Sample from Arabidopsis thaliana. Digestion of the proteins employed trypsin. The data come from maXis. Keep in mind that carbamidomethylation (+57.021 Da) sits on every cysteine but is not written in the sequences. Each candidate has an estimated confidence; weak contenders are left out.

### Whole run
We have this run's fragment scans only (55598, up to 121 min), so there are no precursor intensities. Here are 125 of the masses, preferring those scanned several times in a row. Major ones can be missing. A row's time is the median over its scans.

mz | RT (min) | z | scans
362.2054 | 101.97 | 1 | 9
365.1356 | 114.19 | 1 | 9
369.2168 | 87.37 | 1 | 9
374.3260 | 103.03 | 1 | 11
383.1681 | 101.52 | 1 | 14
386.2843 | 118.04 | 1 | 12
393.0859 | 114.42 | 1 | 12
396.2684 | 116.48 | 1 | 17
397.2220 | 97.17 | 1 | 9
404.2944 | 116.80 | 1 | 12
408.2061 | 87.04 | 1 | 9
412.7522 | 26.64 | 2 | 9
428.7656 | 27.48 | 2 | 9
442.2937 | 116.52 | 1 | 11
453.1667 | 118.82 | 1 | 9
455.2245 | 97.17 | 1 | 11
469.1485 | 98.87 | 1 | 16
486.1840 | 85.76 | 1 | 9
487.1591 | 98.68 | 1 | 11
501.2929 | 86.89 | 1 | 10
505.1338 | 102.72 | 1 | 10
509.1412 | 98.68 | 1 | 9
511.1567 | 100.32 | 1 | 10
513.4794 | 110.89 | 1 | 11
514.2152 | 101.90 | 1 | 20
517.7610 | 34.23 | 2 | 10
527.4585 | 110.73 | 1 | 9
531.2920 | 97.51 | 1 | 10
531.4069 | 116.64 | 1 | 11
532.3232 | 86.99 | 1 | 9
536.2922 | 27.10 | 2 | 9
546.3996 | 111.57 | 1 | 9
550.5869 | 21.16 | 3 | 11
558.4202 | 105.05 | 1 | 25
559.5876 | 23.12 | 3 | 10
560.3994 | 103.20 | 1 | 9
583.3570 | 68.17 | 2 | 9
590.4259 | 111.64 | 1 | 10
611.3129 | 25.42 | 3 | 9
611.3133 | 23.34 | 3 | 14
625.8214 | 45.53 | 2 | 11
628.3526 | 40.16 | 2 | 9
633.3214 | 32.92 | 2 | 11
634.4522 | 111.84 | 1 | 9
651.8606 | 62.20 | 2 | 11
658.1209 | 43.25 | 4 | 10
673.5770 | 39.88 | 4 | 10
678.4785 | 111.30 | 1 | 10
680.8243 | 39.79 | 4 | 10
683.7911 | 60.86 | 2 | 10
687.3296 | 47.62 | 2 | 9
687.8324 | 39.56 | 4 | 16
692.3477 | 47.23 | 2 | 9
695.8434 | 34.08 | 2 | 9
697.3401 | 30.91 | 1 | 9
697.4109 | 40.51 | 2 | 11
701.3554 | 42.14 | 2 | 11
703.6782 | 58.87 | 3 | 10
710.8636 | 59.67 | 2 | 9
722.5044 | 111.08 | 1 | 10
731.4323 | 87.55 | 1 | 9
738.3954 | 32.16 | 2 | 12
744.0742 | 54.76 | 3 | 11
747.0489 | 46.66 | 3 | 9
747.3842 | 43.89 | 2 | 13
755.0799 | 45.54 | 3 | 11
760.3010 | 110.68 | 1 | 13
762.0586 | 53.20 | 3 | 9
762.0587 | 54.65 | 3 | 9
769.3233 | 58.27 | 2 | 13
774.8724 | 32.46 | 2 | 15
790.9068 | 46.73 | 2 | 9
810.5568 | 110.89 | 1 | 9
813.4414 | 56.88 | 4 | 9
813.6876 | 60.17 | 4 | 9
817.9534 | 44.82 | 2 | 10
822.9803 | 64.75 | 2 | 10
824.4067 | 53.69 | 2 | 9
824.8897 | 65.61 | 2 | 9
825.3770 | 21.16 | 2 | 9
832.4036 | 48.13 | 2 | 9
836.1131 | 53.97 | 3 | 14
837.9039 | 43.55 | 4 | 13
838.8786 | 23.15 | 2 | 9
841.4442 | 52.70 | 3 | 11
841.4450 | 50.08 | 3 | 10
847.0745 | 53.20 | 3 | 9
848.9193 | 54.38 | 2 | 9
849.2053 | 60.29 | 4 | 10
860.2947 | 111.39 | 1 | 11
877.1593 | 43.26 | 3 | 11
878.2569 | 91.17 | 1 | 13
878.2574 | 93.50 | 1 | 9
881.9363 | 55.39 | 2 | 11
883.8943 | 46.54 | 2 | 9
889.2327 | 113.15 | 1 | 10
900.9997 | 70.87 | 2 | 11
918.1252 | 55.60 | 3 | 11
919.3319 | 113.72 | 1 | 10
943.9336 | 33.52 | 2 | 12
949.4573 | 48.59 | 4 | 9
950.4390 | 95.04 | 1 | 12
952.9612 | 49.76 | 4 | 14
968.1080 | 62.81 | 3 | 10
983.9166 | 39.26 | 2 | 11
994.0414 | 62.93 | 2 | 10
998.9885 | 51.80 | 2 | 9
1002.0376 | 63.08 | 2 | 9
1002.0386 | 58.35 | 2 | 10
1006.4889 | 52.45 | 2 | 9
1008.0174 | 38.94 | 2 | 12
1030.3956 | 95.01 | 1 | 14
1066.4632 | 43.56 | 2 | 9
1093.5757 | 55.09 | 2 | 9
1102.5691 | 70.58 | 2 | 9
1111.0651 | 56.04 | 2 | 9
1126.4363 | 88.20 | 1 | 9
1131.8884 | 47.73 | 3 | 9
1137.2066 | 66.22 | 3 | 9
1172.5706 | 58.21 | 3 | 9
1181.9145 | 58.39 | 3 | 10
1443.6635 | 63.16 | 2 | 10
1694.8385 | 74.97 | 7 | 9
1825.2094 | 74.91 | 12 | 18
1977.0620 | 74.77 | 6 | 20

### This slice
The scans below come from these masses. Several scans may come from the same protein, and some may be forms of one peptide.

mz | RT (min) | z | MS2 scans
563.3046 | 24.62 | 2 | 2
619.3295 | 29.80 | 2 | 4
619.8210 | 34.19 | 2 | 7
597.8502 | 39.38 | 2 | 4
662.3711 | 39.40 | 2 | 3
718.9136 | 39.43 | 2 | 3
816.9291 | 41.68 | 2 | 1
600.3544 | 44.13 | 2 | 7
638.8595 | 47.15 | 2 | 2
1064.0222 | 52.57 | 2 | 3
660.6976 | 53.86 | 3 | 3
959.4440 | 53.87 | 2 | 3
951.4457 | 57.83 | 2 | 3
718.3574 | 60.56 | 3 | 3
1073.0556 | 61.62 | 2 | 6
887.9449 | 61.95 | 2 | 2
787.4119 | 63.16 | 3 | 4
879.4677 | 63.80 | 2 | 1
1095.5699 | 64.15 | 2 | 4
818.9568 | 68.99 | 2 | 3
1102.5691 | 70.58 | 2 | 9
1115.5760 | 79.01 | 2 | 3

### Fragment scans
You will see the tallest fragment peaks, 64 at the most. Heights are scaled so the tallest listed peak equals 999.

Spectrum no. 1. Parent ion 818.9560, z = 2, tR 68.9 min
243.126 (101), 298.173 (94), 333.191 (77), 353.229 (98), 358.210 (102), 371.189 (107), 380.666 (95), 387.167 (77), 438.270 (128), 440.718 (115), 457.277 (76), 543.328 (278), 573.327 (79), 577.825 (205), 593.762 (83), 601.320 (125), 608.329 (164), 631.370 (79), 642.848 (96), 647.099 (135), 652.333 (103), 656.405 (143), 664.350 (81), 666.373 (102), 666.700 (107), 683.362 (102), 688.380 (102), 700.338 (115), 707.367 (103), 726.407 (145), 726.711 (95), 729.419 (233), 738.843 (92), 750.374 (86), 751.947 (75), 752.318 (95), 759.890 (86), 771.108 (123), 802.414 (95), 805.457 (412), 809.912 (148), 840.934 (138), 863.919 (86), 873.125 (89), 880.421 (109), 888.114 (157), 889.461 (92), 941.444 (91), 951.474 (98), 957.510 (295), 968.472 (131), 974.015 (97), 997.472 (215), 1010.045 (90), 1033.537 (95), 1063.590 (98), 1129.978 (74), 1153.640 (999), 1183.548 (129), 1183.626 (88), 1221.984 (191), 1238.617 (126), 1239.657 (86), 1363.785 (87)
Top candidate: SVSPIPVWDIPIWK
Posterior probability: 99%
Alternatives: none in contention
Fragment assignments: 333.191 = y2 +WK; 543.328 = y4 +PI; 656.405 = y5 +I; 957.510 = y7 +WD; 1153.640 = y9 +PV; 1363.785 = y11 +PI; 371.189 = b4; 298.173 = internal-SPI

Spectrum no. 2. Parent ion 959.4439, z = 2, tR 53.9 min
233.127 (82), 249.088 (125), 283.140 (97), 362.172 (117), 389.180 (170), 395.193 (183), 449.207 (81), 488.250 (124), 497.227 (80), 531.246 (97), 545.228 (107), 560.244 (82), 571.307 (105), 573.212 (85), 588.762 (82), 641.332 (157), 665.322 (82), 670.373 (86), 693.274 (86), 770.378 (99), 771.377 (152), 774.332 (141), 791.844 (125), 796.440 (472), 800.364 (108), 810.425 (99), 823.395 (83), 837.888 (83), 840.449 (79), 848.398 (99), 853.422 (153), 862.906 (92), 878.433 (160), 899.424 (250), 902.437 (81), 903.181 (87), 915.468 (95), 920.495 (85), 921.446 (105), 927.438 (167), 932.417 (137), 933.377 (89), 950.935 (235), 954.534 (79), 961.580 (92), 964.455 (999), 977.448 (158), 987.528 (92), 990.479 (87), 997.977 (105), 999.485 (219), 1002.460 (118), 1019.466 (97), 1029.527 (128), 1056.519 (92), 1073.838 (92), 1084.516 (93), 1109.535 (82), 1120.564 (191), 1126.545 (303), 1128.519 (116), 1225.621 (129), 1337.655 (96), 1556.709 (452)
Top candidate: M(ox)TLSEDVNLEEFVM(ox)TK
Posterior probability: 99%
Alternatives: none in contention
Fragment assignments: 395.193 = y3 +M(ox)TK; 641.332 = y5 +FV; 770.378 = y6 +E; 899.424 = y7 +E; 1126.545 = y9 +NL; 1225.621 = y10 +V; 1556.709 = y13 +SED; 249.088 = b2 +M(ox)T; 362.172 = b3 +L; 449.207 = b4 +S; 693.274 = b6 +ED; 1019.466 = b9 +VNL; 1109.535 = y9-NH3; 560.244 = b5-H2O; 774.332 = b7-H2O; 1002.460 = b9-NH3; 1084.516 = b10-CH4SO; 927.438 = precursor-CH4SO^2+; 950.935 = precursor-NH3^2+

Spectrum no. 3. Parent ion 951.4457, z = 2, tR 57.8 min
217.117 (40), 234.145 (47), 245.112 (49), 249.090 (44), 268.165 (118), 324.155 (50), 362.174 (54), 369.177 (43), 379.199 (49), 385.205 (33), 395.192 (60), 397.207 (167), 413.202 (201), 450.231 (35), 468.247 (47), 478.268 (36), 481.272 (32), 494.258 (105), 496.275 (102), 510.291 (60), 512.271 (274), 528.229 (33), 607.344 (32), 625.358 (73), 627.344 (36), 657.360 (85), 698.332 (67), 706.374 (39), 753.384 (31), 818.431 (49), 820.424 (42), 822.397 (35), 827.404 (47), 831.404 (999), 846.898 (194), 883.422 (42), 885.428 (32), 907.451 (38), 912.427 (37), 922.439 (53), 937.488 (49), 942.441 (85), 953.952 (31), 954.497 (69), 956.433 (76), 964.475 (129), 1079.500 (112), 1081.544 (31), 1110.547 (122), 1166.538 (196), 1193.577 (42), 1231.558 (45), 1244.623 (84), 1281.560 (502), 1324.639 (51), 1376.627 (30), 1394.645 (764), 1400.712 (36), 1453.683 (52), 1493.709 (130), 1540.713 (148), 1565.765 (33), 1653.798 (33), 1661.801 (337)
Against scan 2, this peptide measures about 16.00 Da lighter. The peaks in common include scan 2's b2 and b3. Shifted by that mass: scan 2's y3 to 379.199, y7 to 883.422, y9 to 1110.547, y13 to 1540.713.
Top candidate: M(ox)TLSEDVNLEEFVMTK
Posterior probability: 90%
Alternatives: none in contention
Fragment assignments: 379.199 = y3 +MTK; 478.268 = y4 +V; 883.422 = y7 +EEF; 1110.547 = y9 +NL; 1324.639 = y11 +DV; 1453.683 = y12 +E; 1540.713 = y13 +S; 1653.798 = y14 +L; 827.404 = y14^2+; 249.090 = b2 +M(ox)T; 362.174 = b3 +L; 385.205 = b4-CH4SO; 942.441 = precursor-H2O^2+

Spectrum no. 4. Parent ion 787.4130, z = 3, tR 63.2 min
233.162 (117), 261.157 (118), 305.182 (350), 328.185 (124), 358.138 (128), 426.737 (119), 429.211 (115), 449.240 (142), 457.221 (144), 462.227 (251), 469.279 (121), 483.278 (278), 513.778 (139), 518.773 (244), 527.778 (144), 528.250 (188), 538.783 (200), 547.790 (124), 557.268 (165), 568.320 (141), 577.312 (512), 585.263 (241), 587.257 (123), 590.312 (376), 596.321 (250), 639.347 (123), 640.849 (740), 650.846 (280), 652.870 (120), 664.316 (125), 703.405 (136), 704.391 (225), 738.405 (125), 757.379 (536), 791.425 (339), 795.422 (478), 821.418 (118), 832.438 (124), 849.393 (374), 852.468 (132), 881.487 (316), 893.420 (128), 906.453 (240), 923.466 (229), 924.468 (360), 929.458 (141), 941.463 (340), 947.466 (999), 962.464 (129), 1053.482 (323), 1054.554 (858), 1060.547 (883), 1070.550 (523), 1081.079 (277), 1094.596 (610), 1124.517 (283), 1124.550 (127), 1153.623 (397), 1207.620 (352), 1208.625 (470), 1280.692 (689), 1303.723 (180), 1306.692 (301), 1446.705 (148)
Top candidate: RVADDLSPSIVFIDEIDAVGTK
Posterior probability: 99%
Alternatives: none in contention
Fragment assignments: 305.182 = y3 +GTK; 590.312 = y6 +DAV; 703.405 = y7 +I; 832.438 = y8 +E; 947.466 = y9 +D; 1060.547 = y10 +I; 1207.620 = y11 +F; 1306.692 = y12 +V; 557.268 = b5; 757.379 = b7 +LS; 941.463 = b9 +PS; 1054.554 = b10 +I; 527.778 = b10^2+; 1153.623 = b11 +V; 577.312 = b11^2+; 650.846 = b12^2+ +F; 929.458 = y9-H2O; 923.466 = b9-H2O; 462.227 = b9-H2O^2+; 518.773 = b10-H2O^2+; 233.162 = internal-FI-CO; 261.157 = internal-FI; 1208.625 = y11 isotope

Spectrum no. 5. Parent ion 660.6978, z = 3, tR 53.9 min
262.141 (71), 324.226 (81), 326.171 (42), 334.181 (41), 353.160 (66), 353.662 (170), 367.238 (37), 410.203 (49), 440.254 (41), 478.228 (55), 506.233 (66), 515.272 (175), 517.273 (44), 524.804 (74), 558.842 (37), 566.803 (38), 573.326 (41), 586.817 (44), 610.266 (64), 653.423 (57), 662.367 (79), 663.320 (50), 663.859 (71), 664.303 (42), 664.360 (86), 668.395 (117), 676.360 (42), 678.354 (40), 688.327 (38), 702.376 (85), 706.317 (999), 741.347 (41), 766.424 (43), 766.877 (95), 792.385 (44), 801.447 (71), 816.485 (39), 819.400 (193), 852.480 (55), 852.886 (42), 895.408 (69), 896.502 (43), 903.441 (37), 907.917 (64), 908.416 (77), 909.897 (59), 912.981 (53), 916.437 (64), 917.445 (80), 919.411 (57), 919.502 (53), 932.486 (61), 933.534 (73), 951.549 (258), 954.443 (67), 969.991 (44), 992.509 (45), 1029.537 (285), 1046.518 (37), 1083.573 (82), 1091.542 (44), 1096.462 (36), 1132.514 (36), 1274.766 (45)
Top candidate: TKPLDIPSVPILPMDTSR
Posterior probability: 90%
Alternatives: none in contention
Fragment assignments: 478.228 = y4; 706.317 = y6 +PM; 353.662 = y6^2+; 819.400 = y7 +L; 410.203 = y7^2+; 932.486 = y8 +I; 1029.537 = y9 +P; 515.272 = y9^2+; 668.395 = b6; 852.480 = b8 +PS; 951.549 = b9 +V; 524.804 = b10^2+ +P; 1274.766 = b12 +IL; 933.534 = b9-H2O; 324.226 = internal-PIL; 326.171 = internal-PLD

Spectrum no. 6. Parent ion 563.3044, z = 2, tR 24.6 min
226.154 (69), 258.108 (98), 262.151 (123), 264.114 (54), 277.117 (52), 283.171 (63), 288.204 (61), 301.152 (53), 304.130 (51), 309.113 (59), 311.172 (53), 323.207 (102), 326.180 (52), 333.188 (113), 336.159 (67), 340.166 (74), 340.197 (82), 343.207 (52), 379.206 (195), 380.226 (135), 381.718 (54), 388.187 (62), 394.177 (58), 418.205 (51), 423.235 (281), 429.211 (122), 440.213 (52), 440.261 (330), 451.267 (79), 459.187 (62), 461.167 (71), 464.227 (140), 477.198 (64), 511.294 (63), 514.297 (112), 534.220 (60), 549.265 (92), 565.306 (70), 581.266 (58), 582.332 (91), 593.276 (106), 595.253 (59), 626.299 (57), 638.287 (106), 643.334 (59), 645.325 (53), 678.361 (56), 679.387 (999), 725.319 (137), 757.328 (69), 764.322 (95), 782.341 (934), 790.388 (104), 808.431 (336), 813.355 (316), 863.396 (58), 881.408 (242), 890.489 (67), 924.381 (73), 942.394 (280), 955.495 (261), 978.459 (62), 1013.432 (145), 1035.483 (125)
Top candidate: (ac)-KFEPAAPPAR
Posterior probability: 90%
Alternatives: none in contention
Fragment assignments: 343.207 = y3 +PAR; 440.261 = y4 +P; 511.294 = y5 +A; 582.332 = y6 +A; 679.387 = y7 +P; 340.197 = y7^2+; 808.431 = y8 +E; 955.495 = y9 +F; 326.180 = y3-NH3; 423.235 = y4-NH3; 565.306 = y6-NH3; 301.152 = b2-NH3; 429.211 = b3-H2O

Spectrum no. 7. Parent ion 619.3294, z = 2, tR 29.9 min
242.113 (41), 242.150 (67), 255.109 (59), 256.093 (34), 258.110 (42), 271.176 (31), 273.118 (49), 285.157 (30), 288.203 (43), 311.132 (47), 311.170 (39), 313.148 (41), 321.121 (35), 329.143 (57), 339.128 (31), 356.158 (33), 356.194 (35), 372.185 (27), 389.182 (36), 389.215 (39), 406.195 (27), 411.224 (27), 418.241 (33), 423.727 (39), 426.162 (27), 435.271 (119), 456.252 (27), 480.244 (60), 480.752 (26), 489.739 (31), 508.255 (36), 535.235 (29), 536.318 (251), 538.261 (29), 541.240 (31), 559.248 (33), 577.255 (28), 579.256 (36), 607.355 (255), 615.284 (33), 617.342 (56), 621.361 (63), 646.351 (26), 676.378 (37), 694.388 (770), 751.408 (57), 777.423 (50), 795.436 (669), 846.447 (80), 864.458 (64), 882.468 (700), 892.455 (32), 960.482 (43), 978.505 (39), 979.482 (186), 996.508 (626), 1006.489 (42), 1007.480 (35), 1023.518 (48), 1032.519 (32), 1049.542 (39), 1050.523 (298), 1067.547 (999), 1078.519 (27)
Top candidate: AVANSTSATFLR
Posterior probability: 99%
Alternatives: none in contention
Fragment assignments: 288.203 = y2 +LR; 435.271 = y3 +F; 536.318 = y4 +T; 607.355 = y5 +A; 694.388 = y6 +S; 795.436 = y7 +T; 882.468 = y8 +S; 996.508 = y9 +N; 1067.547 = y10 +A; 242.150 = b3 +AVA; 356.194 = b4 +N; 271.176 = y2-NH3; 418.241 = y3-NH3; 676.378 = y6-H2O; 777.423 = y7-H2O; 389.215 = y7-H2O^2+; 864.458 = y8-H2O; 978.505 = y9-H2O; 979.482 = y9-NH3; 1049.542 = y10-H2O; 1050.523 = y10-NH3; 255.109 = internal-ANS-H2O; 273.118 = internal-ANS; 285.157 = internal-VAN; 372.185 = internal-VANS

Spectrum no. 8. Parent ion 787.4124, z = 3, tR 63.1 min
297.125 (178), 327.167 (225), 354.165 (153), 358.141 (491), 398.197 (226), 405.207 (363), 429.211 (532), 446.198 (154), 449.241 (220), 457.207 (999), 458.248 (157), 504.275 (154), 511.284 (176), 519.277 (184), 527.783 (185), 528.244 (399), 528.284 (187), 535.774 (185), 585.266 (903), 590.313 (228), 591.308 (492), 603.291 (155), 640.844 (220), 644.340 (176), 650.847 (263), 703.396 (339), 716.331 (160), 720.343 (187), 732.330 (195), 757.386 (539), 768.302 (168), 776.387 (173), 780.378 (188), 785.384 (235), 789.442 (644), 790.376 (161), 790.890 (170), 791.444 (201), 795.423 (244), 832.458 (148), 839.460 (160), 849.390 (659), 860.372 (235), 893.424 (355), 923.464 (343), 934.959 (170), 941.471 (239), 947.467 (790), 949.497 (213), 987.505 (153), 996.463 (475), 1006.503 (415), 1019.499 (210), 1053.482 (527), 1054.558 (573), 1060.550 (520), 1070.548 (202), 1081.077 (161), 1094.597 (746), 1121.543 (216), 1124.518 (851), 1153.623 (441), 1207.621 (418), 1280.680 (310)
Same precursor as scan 4 and at about the same time. The peaks in common include scan 4's b10^2+, b11, b12^2+, y6, y7, y9, y10 and y11.
Top candidate: RVADDLSPSIVFIDEIDAVGTK
Posterior probability: 90%
Alternatives: none in contention
Fragment assignments: 590.313 = y6; 703.396 = y7 +I; 947.467 = y9 +DE; 1060.550 = y10 +I; 1207.621 = y11 +F; 757.386 = b7; 941.471 = b9 +PS; 1054.558 = b10 +I; 527.783 = b10^2+; 1153.623 = b11 +V; 650.847 = b12^2+ +F; 327.167 = b6-NH3^2+; 923.464 = b9-H2O; 934.959 = b17-NH3^2+; 528.284 = b10^2+ isotope

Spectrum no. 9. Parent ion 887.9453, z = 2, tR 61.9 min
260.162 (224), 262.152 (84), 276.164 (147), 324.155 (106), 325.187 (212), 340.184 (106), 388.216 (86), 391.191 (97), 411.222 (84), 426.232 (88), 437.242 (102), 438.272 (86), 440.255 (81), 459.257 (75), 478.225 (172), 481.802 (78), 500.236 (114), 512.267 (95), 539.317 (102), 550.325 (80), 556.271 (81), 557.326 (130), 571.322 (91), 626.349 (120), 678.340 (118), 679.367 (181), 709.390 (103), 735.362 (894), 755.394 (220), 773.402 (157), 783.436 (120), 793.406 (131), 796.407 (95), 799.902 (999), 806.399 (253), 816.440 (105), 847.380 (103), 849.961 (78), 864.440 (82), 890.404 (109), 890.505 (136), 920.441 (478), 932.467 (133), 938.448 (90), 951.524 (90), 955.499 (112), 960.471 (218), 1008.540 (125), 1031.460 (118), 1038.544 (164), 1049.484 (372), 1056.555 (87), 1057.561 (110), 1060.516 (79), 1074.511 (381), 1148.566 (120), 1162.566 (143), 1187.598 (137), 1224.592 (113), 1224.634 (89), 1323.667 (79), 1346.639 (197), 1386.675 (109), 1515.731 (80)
Top candidate: APLESYADIGGLEAQIQ
Posterior probability: 99%
Alternatives: none in contention
Fragment assignments: 260.162 = y2 +IQ; 388.216 = y3 +Q; 459.257 = y4 +A; 411.222 = b4; 847.380 = b8; 960.471 = b9 +I; 1074.511 = b11 +GG; 1187.598 = b12 +L; 1515.731 = b15 +EAQ; 1346.639 = y13-H2O; 932.467 = a9

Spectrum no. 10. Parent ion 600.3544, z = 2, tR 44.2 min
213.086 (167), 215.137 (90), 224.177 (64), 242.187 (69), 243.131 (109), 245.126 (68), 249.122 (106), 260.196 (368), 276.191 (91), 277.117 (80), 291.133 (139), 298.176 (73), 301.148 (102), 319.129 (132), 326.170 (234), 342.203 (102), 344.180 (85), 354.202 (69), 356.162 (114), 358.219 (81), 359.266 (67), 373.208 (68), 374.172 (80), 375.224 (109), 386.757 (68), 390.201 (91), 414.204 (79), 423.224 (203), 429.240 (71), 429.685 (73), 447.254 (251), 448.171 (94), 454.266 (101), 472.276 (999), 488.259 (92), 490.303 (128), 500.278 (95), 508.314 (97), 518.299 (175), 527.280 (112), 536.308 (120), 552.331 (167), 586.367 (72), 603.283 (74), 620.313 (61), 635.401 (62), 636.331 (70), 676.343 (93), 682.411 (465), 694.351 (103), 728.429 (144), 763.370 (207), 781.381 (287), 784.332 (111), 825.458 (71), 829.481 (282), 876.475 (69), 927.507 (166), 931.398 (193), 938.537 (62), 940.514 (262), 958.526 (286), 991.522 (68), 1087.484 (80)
Top candidate: KIEFPLPDIK
Posterior probability: 99%
Alternatives: none in contention
Fragment assignments: 260.196 = y2 +IK; 375.224 = y3 +D; 472.276 = y4 +P; 682.411 = y6 +PL; 829.481 = y7 +F; 958.526 = y8 +E; 536.308 = y9^2+ +I; 242.187 = b2 +KI; 518.299 = b4 +EF; 728.429 = b6 +PL; 940.514 = b8 +PD; 454.266 = y4-H2O; 224.177 = b2-H2O; 354.202 = b3-NH3; 490.303 = a4; 213.086 = internal-PD; 249.122 = internal-EF-CO; 277.117 = internal-EF; 326.170 = internal-LPD; 356.162 = internal-EFP-H2O; 374.172 = internal-EFP; 390.201 = internal-IEF; 423.224 = internal-PLPD

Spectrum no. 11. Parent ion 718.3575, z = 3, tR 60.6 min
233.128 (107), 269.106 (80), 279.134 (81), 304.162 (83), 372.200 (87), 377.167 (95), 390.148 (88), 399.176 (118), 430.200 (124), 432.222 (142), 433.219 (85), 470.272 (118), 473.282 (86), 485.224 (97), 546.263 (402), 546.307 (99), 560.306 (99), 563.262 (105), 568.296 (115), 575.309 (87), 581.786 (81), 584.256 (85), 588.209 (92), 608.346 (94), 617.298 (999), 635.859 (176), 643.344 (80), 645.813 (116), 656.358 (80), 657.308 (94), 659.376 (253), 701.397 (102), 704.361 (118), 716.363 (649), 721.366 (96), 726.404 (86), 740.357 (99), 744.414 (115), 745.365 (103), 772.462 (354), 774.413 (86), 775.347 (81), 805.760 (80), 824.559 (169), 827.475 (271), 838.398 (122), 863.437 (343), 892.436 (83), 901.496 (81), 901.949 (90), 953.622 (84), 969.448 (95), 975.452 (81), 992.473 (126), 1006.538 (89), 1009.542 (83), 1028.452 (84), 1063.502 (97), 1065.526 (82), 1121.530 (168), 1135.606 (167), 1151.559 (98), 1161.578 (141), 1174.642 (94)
Top candidate: (+26)-IKDYLLMEEEFVANQER
Posterior probability: 80%
Alternatives: anything else (prob. 20%)
Fragment assignments: 304.162 = y2 +ER; 432.222 = y3 +Q; 546.263 = y4 +N; 617.298 = y5 +A; 716.363 = y6 +V; 863.437 = y7 +F; 992.473 = y8 +E; 1121.530 = y9 +E; 659.376 = b5; 772.462 = b6 +L; 1161.578 = b9 +MEE; 645.813 = b10^2+ +E; 975.452 = y8-NH3

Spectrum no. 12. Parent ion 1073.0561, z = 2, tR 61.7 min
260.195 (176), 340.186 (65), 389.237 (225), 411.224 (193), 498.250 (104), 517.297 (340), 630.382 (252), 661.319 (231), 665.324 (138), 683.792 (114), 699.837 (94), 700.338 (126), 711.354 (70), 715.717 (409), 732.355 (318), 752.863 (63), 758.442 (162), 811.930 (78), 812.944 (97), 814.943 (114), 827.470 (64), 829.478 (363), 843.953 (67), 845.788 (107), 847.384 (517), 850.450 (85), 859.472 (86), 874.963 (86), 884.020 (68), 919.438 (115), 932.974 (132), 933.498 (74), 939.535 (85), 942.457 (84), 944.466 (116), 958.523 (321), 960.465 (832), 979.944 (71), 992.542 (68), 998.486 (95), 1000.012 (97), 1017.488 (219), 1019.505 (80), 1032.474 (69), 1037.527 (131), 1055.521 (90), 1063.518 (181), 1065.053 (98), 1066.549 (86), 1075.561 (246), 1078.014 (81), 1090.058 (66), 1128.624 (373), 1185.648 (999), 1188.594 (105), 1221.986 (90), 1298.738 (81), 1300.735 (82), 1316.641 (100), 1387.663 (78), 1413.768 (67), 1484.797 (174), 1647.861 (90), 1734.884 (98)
Compared with scan 9, this peptide measures about 370.22 Da heavier. Recurring here: that scan's b4, b8 and b9. Moved by the same mass: scan 9's y2 to 630.382 (y5 here), y3 to 758.442 (y6 here), y4 to 829.478 (y7 here).
Top candidate: APLESYADIGGLEAQIQEIK
Posterior probability: 99%
Alternatives: none in contention
Fragment assignments: 260.195 = y2 +IK; 389.237 = y3 +E; 517.297 = y4 +Q; 630.382 = y5 +I; 758.442 = y6 +Q; 829.478 = y7 +A; 958.523 = y8 +E; 1128.624 = y10 +GL; 1185.648 = y11 +G; 1298.738 = y12 +I; 1413.768 = y13 +D; 1484.797 = y14 +A; 1647.861 = y15 +Y; 1734.884 = y16 +S; 1037.527 = y19^2+ +PLE; 411.224 = b4; 498.250 = b5 +S; 661.319 = b6 +Y; 732.355 = b7 +A; 847.384 = b8 +D; 960.465 = b9 +I; 1017.488 = b10 +G; 1316.641 = b13 +GLE; 1387.663 = b14 +A; 942.457 = b9-H2O; 340.186 = internal-PLE

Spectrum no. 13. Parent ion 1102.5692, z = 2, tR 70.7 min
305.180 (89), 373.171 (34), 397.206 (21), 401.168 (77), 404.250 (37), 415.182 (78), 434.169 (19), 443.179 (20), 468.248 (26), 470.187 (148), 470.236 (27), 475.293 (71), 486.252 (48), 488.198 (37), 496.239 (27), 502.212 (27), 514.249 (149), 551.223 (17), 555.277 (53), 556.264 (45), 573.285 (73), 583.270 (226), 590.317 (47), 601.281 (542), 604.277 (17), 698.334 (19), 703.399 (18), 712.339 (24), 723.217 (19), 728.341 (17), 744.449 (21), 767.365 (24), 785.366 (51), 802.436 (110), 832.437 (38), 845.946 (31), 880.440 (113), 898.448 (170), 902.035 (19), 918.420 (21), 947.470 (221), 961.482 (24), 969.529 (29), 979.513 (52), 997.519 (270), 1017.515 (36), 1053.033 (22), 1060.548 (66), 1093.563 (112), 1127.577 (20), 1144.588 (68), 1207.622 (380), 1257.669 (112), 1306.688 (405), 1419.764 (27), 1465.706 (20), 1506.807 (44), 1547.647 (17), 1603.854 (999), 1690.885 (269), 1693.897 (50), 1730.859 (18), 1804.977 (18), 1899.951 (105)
Against scan 8, the neutral mass is about 156.09 Da lighter. Recurring here: that scan's y6, y7, y9, y10 and y11. Moved by the same mass: that scan's b7 to 601.281 (b6 here), b9 to 785.366 (b8 here), b10 to 898.448 (b9 here), b11 to 997.519 (b10 here).
Top candidate: VADDLSPSIVFIDEIDAVGTK
Posterior probability: 99%
Alternatives: none in contention
Fragment assignments: 305.180 = y3 +GTK; 404.250 = y4 +V; 590.317 = y6 +DA; 703.399 = y7 +I; 832.437 = y8 +E; 947.470 = y9 +D; 1060.548 = y10 +I; 1207.622 = y11 +F; 1306.688 = y12 +V; 1419.764 = y13 +I; 1506.807 = y14 +S; 1603.854 = y15 +P; 802.436 = y15^2+; 1690.885 = y16 +S; 845.946 = y16^2+; 1017.515 = y19^2+ +DDL; 1053.033 = y20^2+ +A; 401.168 = b4; 514.249 = b5 +L; 601.281 = b6 +S; 698.334 = b7 +P; 785.366 = b8 +S; 898.448 = b9 +I; 997.519 = b10 +V; 1144.588 = b11 +F; 1257.669 = b12 +I; 1899.951 = b18; 573.285 = y6-NH3; 496.239 = b5-H2O; 583.270 = b6-H2O; 880.440 = b9-H2O; 979.513 = b10-H2O; 373.171 = a4; 486.252 = a5; 969.529 = a10; 1093.563 = precursor-H2O^2+; 415.182 = internal-ADDL

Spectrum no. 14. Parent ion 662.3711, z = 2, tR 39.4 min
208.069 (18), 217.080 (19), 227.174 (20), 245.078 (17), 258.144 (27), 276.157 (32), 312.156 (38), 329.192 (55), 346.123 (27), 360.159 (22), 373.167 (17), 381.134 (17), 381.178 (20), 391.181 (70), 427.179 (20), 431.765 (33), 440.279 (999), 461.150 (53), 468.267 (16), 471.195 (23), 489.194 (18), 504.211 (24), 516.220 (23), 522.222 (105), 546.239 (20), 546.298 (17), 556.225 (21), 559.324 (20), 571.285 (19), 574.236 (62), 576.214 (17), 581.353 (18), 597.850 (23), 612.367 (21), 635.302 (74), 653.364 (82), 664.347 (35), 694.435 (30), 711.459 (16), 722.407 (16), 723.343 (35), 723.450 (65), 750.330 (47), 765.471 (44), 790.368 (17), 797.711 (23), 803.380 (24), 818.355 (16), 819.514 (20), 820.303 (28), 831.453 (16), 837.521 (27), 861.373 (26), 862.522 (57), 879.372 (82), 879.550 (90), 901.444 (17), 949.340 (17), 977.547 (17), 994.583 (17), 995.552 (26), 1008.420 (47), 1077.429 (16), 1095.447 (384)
Top candidate: ESLDPALLRPGR
Posterior probability: 99%
Alternatives: none in contention
Fragment assignments: 329.192 = y3 +PGR; 711.459 = y6 +LLR; 879.550 = y8 +PA; 440.279 = y8^2+; 994.583 = y9 +D; 597.850 = y11^2+ +SL; 217.080 = b2 +ES; 995.552 = b9; 468.267 = y4-NH3; 581.353 = y5-NH3; 694.435 = y6-NH3; 765.471 = y7-NH3; 862.522 = y8-NH3; 431.765 = y8-NH3^2+; 312.156 = b3-H2O; 427.179 = b4-H2O; 977.547 = b9-H2O; 653.364 = precursor-H2O^2+; 227.174 = internal-LL

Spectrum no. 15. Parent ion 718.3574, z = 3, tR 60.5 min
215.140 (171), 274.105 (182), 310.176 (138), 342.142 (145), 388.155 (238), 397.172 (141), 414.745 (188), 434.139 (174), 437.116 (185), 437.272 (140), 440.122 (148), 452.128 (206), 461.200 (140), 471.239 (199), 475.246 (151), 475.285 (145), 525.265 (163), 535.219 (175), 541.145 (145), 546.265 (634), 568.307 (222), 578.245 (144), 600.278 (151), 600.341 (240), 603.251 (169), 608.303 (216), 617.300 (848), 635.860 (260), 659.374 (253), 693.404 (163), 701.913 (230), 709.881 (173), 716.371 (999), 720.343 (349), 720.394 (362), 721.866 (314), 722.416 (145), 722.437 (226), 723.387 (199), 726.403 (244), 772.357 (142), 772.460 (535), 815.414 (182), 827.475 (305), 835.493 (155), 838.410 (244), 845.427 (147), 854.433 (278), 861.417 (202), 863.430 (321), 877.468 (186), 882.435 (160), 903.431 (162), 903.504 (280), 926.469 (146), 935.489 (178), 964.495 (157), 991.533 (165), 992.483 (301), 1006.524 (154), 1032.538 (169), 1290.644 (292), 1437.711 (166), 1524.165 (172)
Top candidate: (+26)-IKDYLLMEEEFVANQER
Posterior probability: 60%
Alternatives: anything else (prob. 40%)
Fragment assignments: 546.265 = y4; 617.300 = y5 +A; 716.371 = y6 +V; 863.430 = y7 +F; 992.483 = y8 +E; 659.374 = b5; 772.460 = b6 +L; 903.504 = b7 +M; 1032.538 = b8 +E; 1290.644 = b10 +EE; 1437.711 = b11 +F; 861.417 = b14^2+ +VAN; 600.278 = y5-NH3; 845.427 = y7-H2O

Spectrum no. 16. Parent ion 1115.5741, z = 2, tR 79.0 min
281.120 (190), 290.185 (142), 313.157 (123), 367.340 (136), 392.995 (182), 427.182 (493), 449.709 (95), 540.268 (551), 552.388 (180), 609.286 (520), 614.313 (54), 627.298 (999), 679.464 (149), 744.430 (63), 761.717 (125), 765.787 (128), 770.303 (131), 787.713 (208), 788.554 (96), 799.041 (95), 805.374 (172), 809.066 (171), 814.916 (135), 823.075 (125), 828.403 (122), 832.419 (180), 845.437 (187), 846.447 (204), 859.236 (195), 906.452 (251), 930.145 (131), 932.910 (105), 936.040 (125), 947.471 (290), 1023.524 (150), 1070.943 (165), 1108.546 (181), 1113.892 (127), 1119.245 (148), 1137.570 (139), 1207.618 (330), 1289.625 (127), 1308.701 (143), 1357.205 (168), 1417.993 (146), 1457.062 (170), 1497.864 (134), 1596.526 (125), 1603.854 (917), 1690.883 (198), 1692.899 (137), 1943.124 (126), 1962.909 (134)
Top candidate: (+26)-VADDLSPSIVFIDEIDAVGTK
Posterior probability: 40%
Alternatives: anything else (prob. 60%)
Fragment assignments: 947.471 = y9; 1207.618 = y11 +FI; 1603.854 = y15; 1690.883 = y16 +S; 427.182 = b4; 540.268 = b5 +L; 627.298 = b6 +S; 1023.524 = b10; 609.286 = b6-H2O; 906.452 = b9-H2O

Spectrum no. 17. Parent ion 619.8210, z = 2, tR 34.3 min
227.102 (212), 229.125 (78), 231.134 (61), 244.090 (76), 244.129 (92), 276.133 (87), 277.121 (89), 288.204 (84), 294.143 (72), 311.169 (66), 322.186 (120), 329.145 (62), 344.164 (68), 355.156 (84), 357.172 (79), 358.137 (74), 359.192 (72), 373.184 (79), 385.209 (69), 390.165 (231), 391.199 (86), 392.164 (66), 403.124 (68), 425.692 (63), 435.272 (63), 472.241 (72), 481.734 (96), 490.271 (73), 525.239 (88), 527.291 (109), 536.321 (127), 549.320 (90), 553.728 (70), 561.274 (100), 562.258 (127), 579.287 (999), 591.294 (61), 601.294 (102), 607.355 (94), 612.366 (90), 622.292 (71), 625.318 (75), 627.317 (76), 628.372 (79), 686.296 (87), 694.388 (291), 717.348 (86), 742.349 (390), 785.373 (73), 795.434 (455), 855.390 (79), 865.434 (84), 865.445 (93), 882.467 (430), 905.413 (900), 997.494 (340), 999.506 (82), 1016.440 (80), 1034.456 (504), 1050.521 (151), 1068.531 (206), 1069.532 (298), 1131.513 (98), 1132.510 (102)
Against scan 7, this peptide measures about 0.98 Da heavier. The peaks in common include scan 7's y2, y3, y4, y5, y6, y7 and y8. Shifted by that mass: scan 7's y9 to 997.494, y10 to 1068.531.
Top candidate: AVAN(deam)STSATFLR
Posterior probability: 99%
Alternatives: none in contention
Fragment assignments: 288.204 = y2 +LR; 435.272 = y3 +F; 536.321 = y4 +T; 607.355 = y5 +A; 694.388 = y6 +S; 795.434 = y7 +T; 882.467 = y8 +S; 997.494 = y9 +N(deam); 1068.531 = y10 +A; 865.445 = y8-NH3; 1050.521 = y10-H2O; 686.296 = b8-NH3

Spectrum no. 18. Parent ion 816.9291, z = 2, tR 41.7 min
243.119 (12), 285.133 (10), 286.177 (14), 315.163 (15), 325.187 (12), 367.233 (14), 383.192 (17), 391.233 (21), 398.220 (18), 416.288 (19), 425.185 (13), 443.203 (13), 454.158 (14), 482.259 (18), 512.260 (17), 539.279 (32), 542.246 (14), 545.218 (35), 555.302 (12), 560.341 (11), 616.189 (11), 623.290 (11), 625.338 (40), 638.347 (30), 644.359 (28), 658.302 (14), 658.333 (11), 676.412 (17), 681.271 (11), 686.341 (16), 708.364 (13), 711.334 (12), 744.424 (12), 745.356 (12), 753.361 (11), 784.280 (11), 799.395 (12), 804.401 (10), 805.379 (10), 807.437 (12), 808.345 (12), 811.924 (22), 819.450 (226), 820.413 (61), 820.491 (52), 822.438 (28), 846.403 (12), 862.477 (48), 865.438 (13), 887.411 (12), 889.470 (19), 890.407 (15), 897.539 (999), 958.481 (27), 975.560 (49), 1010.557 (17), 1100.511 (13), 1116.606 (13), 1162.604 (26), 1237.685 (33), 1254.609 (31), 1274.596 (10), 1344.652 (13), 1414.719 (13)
Top candidate: SIDNDILGEYPIKR
Posterior probability: 90%
Alternatives: none in contention
Fragment assignments: 676.412 = y5; 862.477 = y7 +GE; 975.560 = y8 +L; 545.218 = b5; 658.302 = b6 +I; 1414.719 = y12-H2O; 708.364 = y12-NH3^2+

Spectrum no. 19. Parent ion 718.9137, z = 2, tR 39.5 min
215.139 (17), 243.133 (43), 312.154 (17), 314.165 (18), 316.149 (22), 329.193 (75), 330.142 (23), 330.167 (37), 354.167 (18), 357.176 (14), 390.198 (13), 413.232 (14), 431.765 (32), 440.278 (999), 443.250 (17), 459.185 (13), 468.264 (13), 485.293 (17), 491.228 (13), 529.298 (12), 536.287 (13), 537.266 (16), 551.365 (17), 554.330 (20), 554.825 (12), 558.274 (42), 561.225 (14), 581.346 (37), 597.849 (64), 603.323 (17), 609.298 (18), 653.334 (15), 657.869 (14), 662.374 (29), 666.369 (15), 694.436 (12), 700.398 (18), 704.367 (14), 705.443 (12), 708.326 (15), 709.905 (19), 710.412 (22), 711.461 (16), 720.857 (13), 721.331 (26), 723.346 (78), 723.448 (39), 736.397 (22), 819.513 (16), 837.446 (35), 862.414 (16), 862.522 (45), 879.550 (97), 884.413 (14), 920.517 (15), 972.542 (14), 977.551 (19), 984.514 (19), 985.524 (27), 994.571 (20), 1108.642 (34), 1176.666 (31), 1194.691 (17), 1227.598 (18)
Compared with scan 14, this peptide measures about 113.09 Da heavier. Recurring here: scan 14's y3, y6, y8, y8^2+, y9 and y11^2+. Moved by the same mass: scan 14's b2 to 330.167 (b3 here), b9 to 1108.642 (b10 here).
Top candidate: IESLDPALLRPGR
Posterior probability: 99%
Alternatives: none in contention
Fragment assignments: 329.193 = y3 +PGR; 485.293 = y4 +R; 711.461 = y6 +LL; 879.550 = y8 +PA; 440.278 = y8^2+; 994.571 = y9 +D; 554.330 = y10^2+ +L; 1194.691 = y11 +S; 597.849 = y11^2+; 662.374 = y12^2+ +E; 243.133 = b2 +IE; 330.167 = b3 +S; 443.250 = b4 +L; 558.274 = b5 +D; 1108.642 = b10; 554.825 = b10^2+; 468.264 = y4-NH3; 581.346 = y5-NH3; 694.436 = y6-NH3; 862.522 = y8-NH3; 431.765 = y8-NH3^2+; 977.551 = y9-NH3; 312.154 = b3-H2O; 215.139 = a2; 709.905 = precursor-H2O^2+; 316.149 = internal-SLD; 551.365 = internal-PALLR; 710.412 = precursor-H2O^2+ isotope

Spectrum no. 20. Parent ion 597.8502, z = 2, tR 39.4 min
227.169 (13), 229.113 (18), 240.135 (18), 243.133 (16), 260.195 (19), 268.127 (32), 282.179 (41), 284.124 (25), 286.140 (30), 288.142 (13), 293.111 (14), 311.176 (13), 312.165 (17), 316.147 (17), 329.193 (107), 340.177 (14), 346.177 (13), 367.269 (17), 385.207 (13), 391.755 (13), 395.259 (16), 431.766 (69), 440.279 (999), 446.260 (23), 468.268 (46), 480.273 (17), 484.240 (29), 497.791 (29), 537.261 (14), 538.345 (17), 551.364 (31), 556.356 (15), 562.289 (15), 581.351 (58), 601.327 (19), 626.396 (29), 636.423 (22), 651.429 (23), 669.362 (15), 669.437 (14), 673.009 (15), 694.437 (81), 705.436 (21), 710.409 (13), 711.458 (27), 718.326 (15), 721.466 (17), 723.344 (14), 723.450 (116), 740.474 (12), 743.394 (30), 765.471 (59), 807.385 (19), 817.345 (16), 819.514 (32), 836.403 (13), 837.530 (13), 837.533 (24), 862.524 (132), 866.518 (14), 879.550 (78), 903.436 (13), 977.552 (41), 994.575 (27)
Compared with scan 14, this peptide measures about 129.04 Da lighter. The peaks in common include scan 14's y3, y6, y8, y8^2+ and y9. Shifted by that mass: that scan's b9 to 866.518 (b8 here).
Top candidate: SLDPALLRPGR
Posterior probability: 99%
Alternatives: none in contention
Fragment assignments: 329.193 = y3 +PGR; 711.458 = y6 +LLR; 391.755 = y7^2+ +A; 879.550 = y8 +P; 440.279 = y8^2+; 994.575 = y9 +D; 497.791 = y9^2+; 316.147 = b3 +SLD; 484.240 = b5 +PA; 710.409 = b7 +LL; 866.518 = b8 +R; 312.165 = y3-NH3; 468.268 = y4-NH3; 581.351 = y5-NH3; 694.437 = y6-NH3; 765.471 = y7-NH3; 862.524 = y8-NH3; 431.766 = y8-NH3^2+; 977.552 = y9-NH3; 282.179 = internal-PAL; 284.124 = internal-DPA; 551.364 = internal-PALLR

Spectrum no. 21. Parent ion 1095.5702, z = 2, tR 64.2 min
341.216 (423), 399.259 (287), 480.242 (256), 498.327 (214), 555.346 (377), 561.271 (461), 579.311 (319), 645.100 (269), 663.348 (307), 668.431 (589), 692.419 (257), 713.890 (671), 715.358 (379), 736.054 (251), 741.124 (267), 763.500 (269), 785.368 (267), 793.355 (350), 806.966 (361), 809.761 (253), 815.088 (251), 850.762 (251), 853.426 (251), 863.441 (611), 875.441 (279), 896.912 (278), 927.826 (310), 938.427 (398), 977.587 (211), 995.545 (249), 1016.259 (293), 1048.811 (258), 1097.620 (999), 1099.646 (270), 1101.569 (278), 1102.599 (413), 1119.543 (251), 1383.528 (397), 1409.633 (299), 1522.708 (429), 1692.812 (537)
Top candidate: VLSVVGILQDEVDPM(ox)VSVM(ox)K
Posterior probability: 90%
Alternatives: none in contention
Fragment assignments: 480.242 = y4; 579.311 = y5 +V; 938.427 = y8 +DPM(ox); 1409.633 = y12; 1522.708 = y13 +L; 1692.812 = y15 +GI; 399.259 = b4; 498.327 = b5 +V; 555.346 = b6 +G; 668.431 = b7 +I; 763.500 = b8-H2O

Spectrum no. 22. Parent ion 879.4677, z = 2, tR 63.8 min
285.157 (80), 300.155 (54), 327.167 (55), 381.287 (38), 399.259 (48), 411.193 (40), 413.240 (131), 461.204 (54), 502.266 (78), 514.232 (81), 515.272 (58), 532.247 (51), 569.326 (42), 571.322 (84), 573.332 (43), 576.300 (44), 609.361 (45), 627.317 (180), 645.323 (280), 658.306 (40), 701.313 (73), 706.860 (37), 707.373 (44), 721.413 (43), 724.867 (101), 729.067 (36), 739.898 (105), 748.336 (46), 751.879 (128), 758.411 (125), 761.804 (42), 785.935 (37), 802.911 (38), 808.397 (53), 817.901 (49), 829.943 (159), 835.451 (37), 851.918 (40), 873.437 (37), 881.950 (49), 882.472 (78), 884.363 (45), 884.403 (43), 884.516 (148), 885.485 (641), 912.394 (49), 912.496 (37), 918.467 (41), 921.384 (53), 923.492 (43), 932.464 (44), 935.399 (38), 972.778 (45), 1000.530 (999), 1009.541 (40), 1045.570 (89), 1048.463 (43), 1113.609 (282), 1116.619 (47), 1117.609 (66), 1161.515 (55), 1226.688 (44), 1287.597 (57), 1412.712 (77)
Top candidate: TMLDALIPASQVLEEK
Posterior probability: 90%
Alternatives: none in contention
Fragment assignments: 1000.530 = y9; 1113.609 = y10 +I; 1226.688 = y11 +L; 461.204 = b4; 532.247 = b5 +A; 645.323 = b6 +L; 758.411 = b7 +I; 514.232 = b5-H2O; 627.317 = b6-H2O; 300.155 = internal-LDA; 413.240 = internal-LDAL

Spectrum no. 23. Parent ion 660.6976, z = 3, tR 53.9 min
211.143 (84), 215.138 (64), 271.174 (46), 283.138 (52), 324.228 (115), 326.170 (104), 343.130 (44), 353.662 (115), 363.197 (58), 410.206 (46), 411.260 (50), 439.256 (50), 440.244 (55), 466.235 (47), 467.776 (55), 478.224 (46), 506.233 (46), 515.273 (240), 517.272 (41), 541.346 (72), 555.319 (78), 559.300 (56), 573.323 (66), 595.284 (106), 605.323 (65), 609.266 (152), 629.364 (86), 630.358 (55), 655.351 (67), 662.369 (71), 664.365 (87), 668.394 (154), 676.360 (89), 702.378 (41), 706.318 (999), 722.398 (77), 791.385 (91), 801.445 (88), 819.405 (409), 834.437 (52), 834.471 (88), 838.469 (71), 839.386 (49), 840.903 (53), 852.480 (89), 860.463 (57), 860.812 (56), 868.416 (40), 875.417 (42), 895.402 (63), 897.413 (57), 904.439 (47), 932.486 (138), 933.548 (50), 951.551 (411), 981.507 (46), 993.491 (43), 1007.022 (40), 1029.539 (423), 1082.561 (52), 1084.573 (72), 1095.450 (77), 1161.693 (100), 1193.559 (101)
The same precursor as scan 5 and at about the same time. Shared peaks include scan 5's y4, y6, y6^2+, y7, y7^2+, y8, y9 and y9^2+.
Top candidate: TKPLDIPSVPILPMDTSR
Posterior probability: 99%
Alternatives: none in contention
Fragment assignments: 363.197 = y3 +TSR; 478.224 = y4 +D; 609.266 = y5 +M; 706.318 = y6 +P; 353.662 = y6^2+; 819.405 = y7 +L; 410.206 = y7^2+; 932.486 = y8 +I; 1029.539 = y9 +P; 515.273 = y9^2+; 555.319 = b5; 668.394 = b6 +I; 852.480 = b8 +PS; 951.551 = b9 +V; 1161.693 = b11 +PI; 834.471 = b8-H2O; 933.548 = b9-H2O; 211.143 = internal-PL; 324.228 = internal-PIL; 326.170 = internal-PLD; 439.256 = internal-PLDI

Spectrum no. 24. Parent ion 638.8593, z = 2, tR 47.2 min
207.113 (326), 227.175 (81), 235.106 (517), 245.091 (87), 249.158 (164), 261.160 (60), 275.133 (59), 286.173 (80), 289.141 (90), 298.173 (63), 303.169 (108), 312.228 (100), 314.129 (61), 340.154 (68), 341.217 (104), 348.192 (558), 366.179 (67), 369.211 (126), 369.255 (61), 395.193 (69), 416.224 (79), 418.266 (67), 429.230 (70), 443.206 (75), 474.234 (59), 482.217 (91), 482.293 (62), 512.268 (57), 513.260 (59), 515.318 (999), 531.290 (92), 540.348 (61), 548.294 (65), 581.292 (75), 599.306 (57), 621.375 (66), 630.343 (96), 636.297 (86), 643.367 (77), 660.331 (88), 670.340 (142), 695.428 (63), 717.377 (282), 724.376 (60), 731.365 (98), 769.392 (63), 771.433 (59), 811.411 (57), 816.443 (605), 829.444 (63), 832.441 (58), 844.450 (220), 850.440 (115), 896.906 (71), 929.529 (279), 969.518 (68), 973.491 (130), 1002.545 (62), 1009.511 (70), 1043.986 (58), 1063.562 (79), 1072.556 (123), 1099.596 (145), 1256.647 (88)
Top candidate: SFLIVSDPSIAK
Posterior probability: 99%
Alternatives: none in contention
Fragment assignments: 418.266 = y4; 515.318 = y5 +P; 630.343 = y6 +D; 717.377 = y7 +S; 816.443 = y8 +V; 929.529 = y9 +I; 235.106 = b2 +SF; 348.192 = b3 +L; 207.113 = a2; 227.175 = internal-LI; 261.160 = internal-FL; 298.173 = internal-PSI; 369.211 = internal-PSIA

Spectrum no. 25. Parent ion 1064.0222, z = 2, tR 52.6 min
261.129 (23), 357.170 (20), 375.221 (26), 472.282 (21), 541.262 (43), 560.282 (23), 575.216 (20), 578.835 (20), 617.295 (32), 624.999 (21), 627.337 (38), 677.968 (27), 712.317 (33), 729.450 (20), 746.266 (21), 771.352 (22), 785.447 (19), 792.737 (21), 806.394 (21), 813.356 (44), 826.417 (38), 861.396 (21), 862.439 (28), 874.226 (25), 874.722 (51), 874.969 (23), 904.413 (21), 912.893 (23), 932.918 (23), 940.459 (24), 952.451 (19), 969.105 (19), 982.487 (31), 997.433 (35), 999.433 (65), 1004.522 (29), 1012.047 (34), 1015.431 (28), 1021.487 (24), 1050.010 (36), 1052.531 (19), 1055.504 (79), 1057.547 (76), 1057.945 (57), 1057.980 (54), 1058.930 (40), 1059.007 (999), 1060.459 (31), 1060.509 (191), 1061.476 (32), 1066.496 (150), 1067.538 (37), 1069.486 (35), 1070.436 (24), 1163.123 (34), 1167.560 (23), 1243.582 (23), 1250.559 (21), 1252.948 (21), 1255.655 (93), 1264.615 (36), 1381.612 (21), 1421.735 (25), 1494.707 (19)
Top candidate: IKDYLLMEEEFVANQER
Posterior probability: 90%
Alternatives: none in contention
Fragment assignments: 617.295 = y5; 1250.559 = y10; 1381.612 = y11 +M; 1494.707 = y12 +L; 1264.615 = b10; 1055.504 = precursor-NH3^2+

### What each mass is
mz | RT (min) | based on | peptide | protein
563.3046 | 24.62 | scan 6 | (ac)-KFEPAAPPAR | RPT2A (or a close relative)
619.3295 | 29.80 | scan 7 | AVANSTSATFLR | RPT2A (or a close relative)
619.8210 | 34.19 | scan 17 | AVAN(deam)STSATFLR | RPT2A (or a close relative)
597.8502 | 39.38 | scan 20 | SLDPALLRPGR | RPT2A (or a close relative)
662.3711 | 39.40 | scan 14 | ESLDPALLRPGR | RPT2A (or a close relative)
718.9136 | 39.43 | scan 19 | IESLDPALLRPGR | RPT2A (or a close relative)
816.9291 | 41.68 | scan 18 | SIDNDILGEYPIKR | CYP97A3
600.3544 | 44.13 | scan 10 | KIEFPLPDIK | RPT2A (or a close relative)
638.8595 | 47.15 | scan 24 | SFLIVSDPSIAK | CYP97A3
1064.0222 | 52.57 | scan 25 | IKDYLLMEEEFVANQER | RPT2A (or a close relative)
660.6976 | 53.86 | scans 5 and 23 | TKPLDIPSVPILPMDTSR | CYP97A3
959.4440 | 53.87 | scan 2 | M(ox)TLSEDVNLEEFVM(ox)TK | RPT2A
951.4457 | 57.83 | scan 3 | M(ox)TLSEDVNLEEFVMTK | RPT2A
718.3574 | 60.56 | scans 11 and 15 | (+26)-IKDYLLMEEEFVANQER (uncertain) | RPT2A (or a close relative), if the peptide is right
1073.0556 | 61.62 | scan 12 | APLESYADIGGLEAQIQEIK | RPT2A (or a close relative)
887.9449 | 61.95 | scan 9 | APLESYADIGGLEAQIQ | RPT2A (or a close relative)
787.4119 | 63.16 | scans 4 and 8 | RVADDLSPSIVFIDEIDAVGTK | RPT2A (or a close relative)
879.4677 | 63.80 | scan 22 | TMLDALIPASQVLEEK | Glutamate decarboxylase (A0A7G2ER20)
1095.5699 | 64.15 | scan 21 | VLSVVGILQDEVDPM(ox)VSVM(ox)K | RPT2A (or a close relative)
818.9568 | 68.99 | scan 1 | SVSPIPVWDIPIWK | CYP97A3
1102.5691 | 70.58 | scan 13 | VADDLSPSIVFIDEIDAVGTK | RPT2A (or a close relative)
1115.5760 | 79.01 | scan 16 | (+26)-VADDLSPSIVFIDEIDAVGTK (only a guess) | RPT2A (or a close relative), if the peptide is right

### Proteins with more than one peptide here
- Scans 1, 5, 18, 23 and 24: 4 peptides of Protein LUTEIN DEFICIENT 5, chloroplastic (CYP97A3, Q93VK5). These scans cover residues 151-162, 288-301, 448-461 and 570-587 of its 595 residues.
- Scans 2, 3, 4, 6, 7, 8, 9, 10, 12, 13, 14, 17, 19, 20, 21 and 25: 13 peptides of 26S proteasome regulatory subunit 4 homolog A (RPT2A, Q9SZD4). These scans cover residues 26-35, 71-87, 159-178, 182-201, 241-252, 275-296, 337-349, 353-362 and 375-390 of its 443 residues. 12 of the peptides could also come from a close relative. Scans 11, 15 and 16 may belong here too.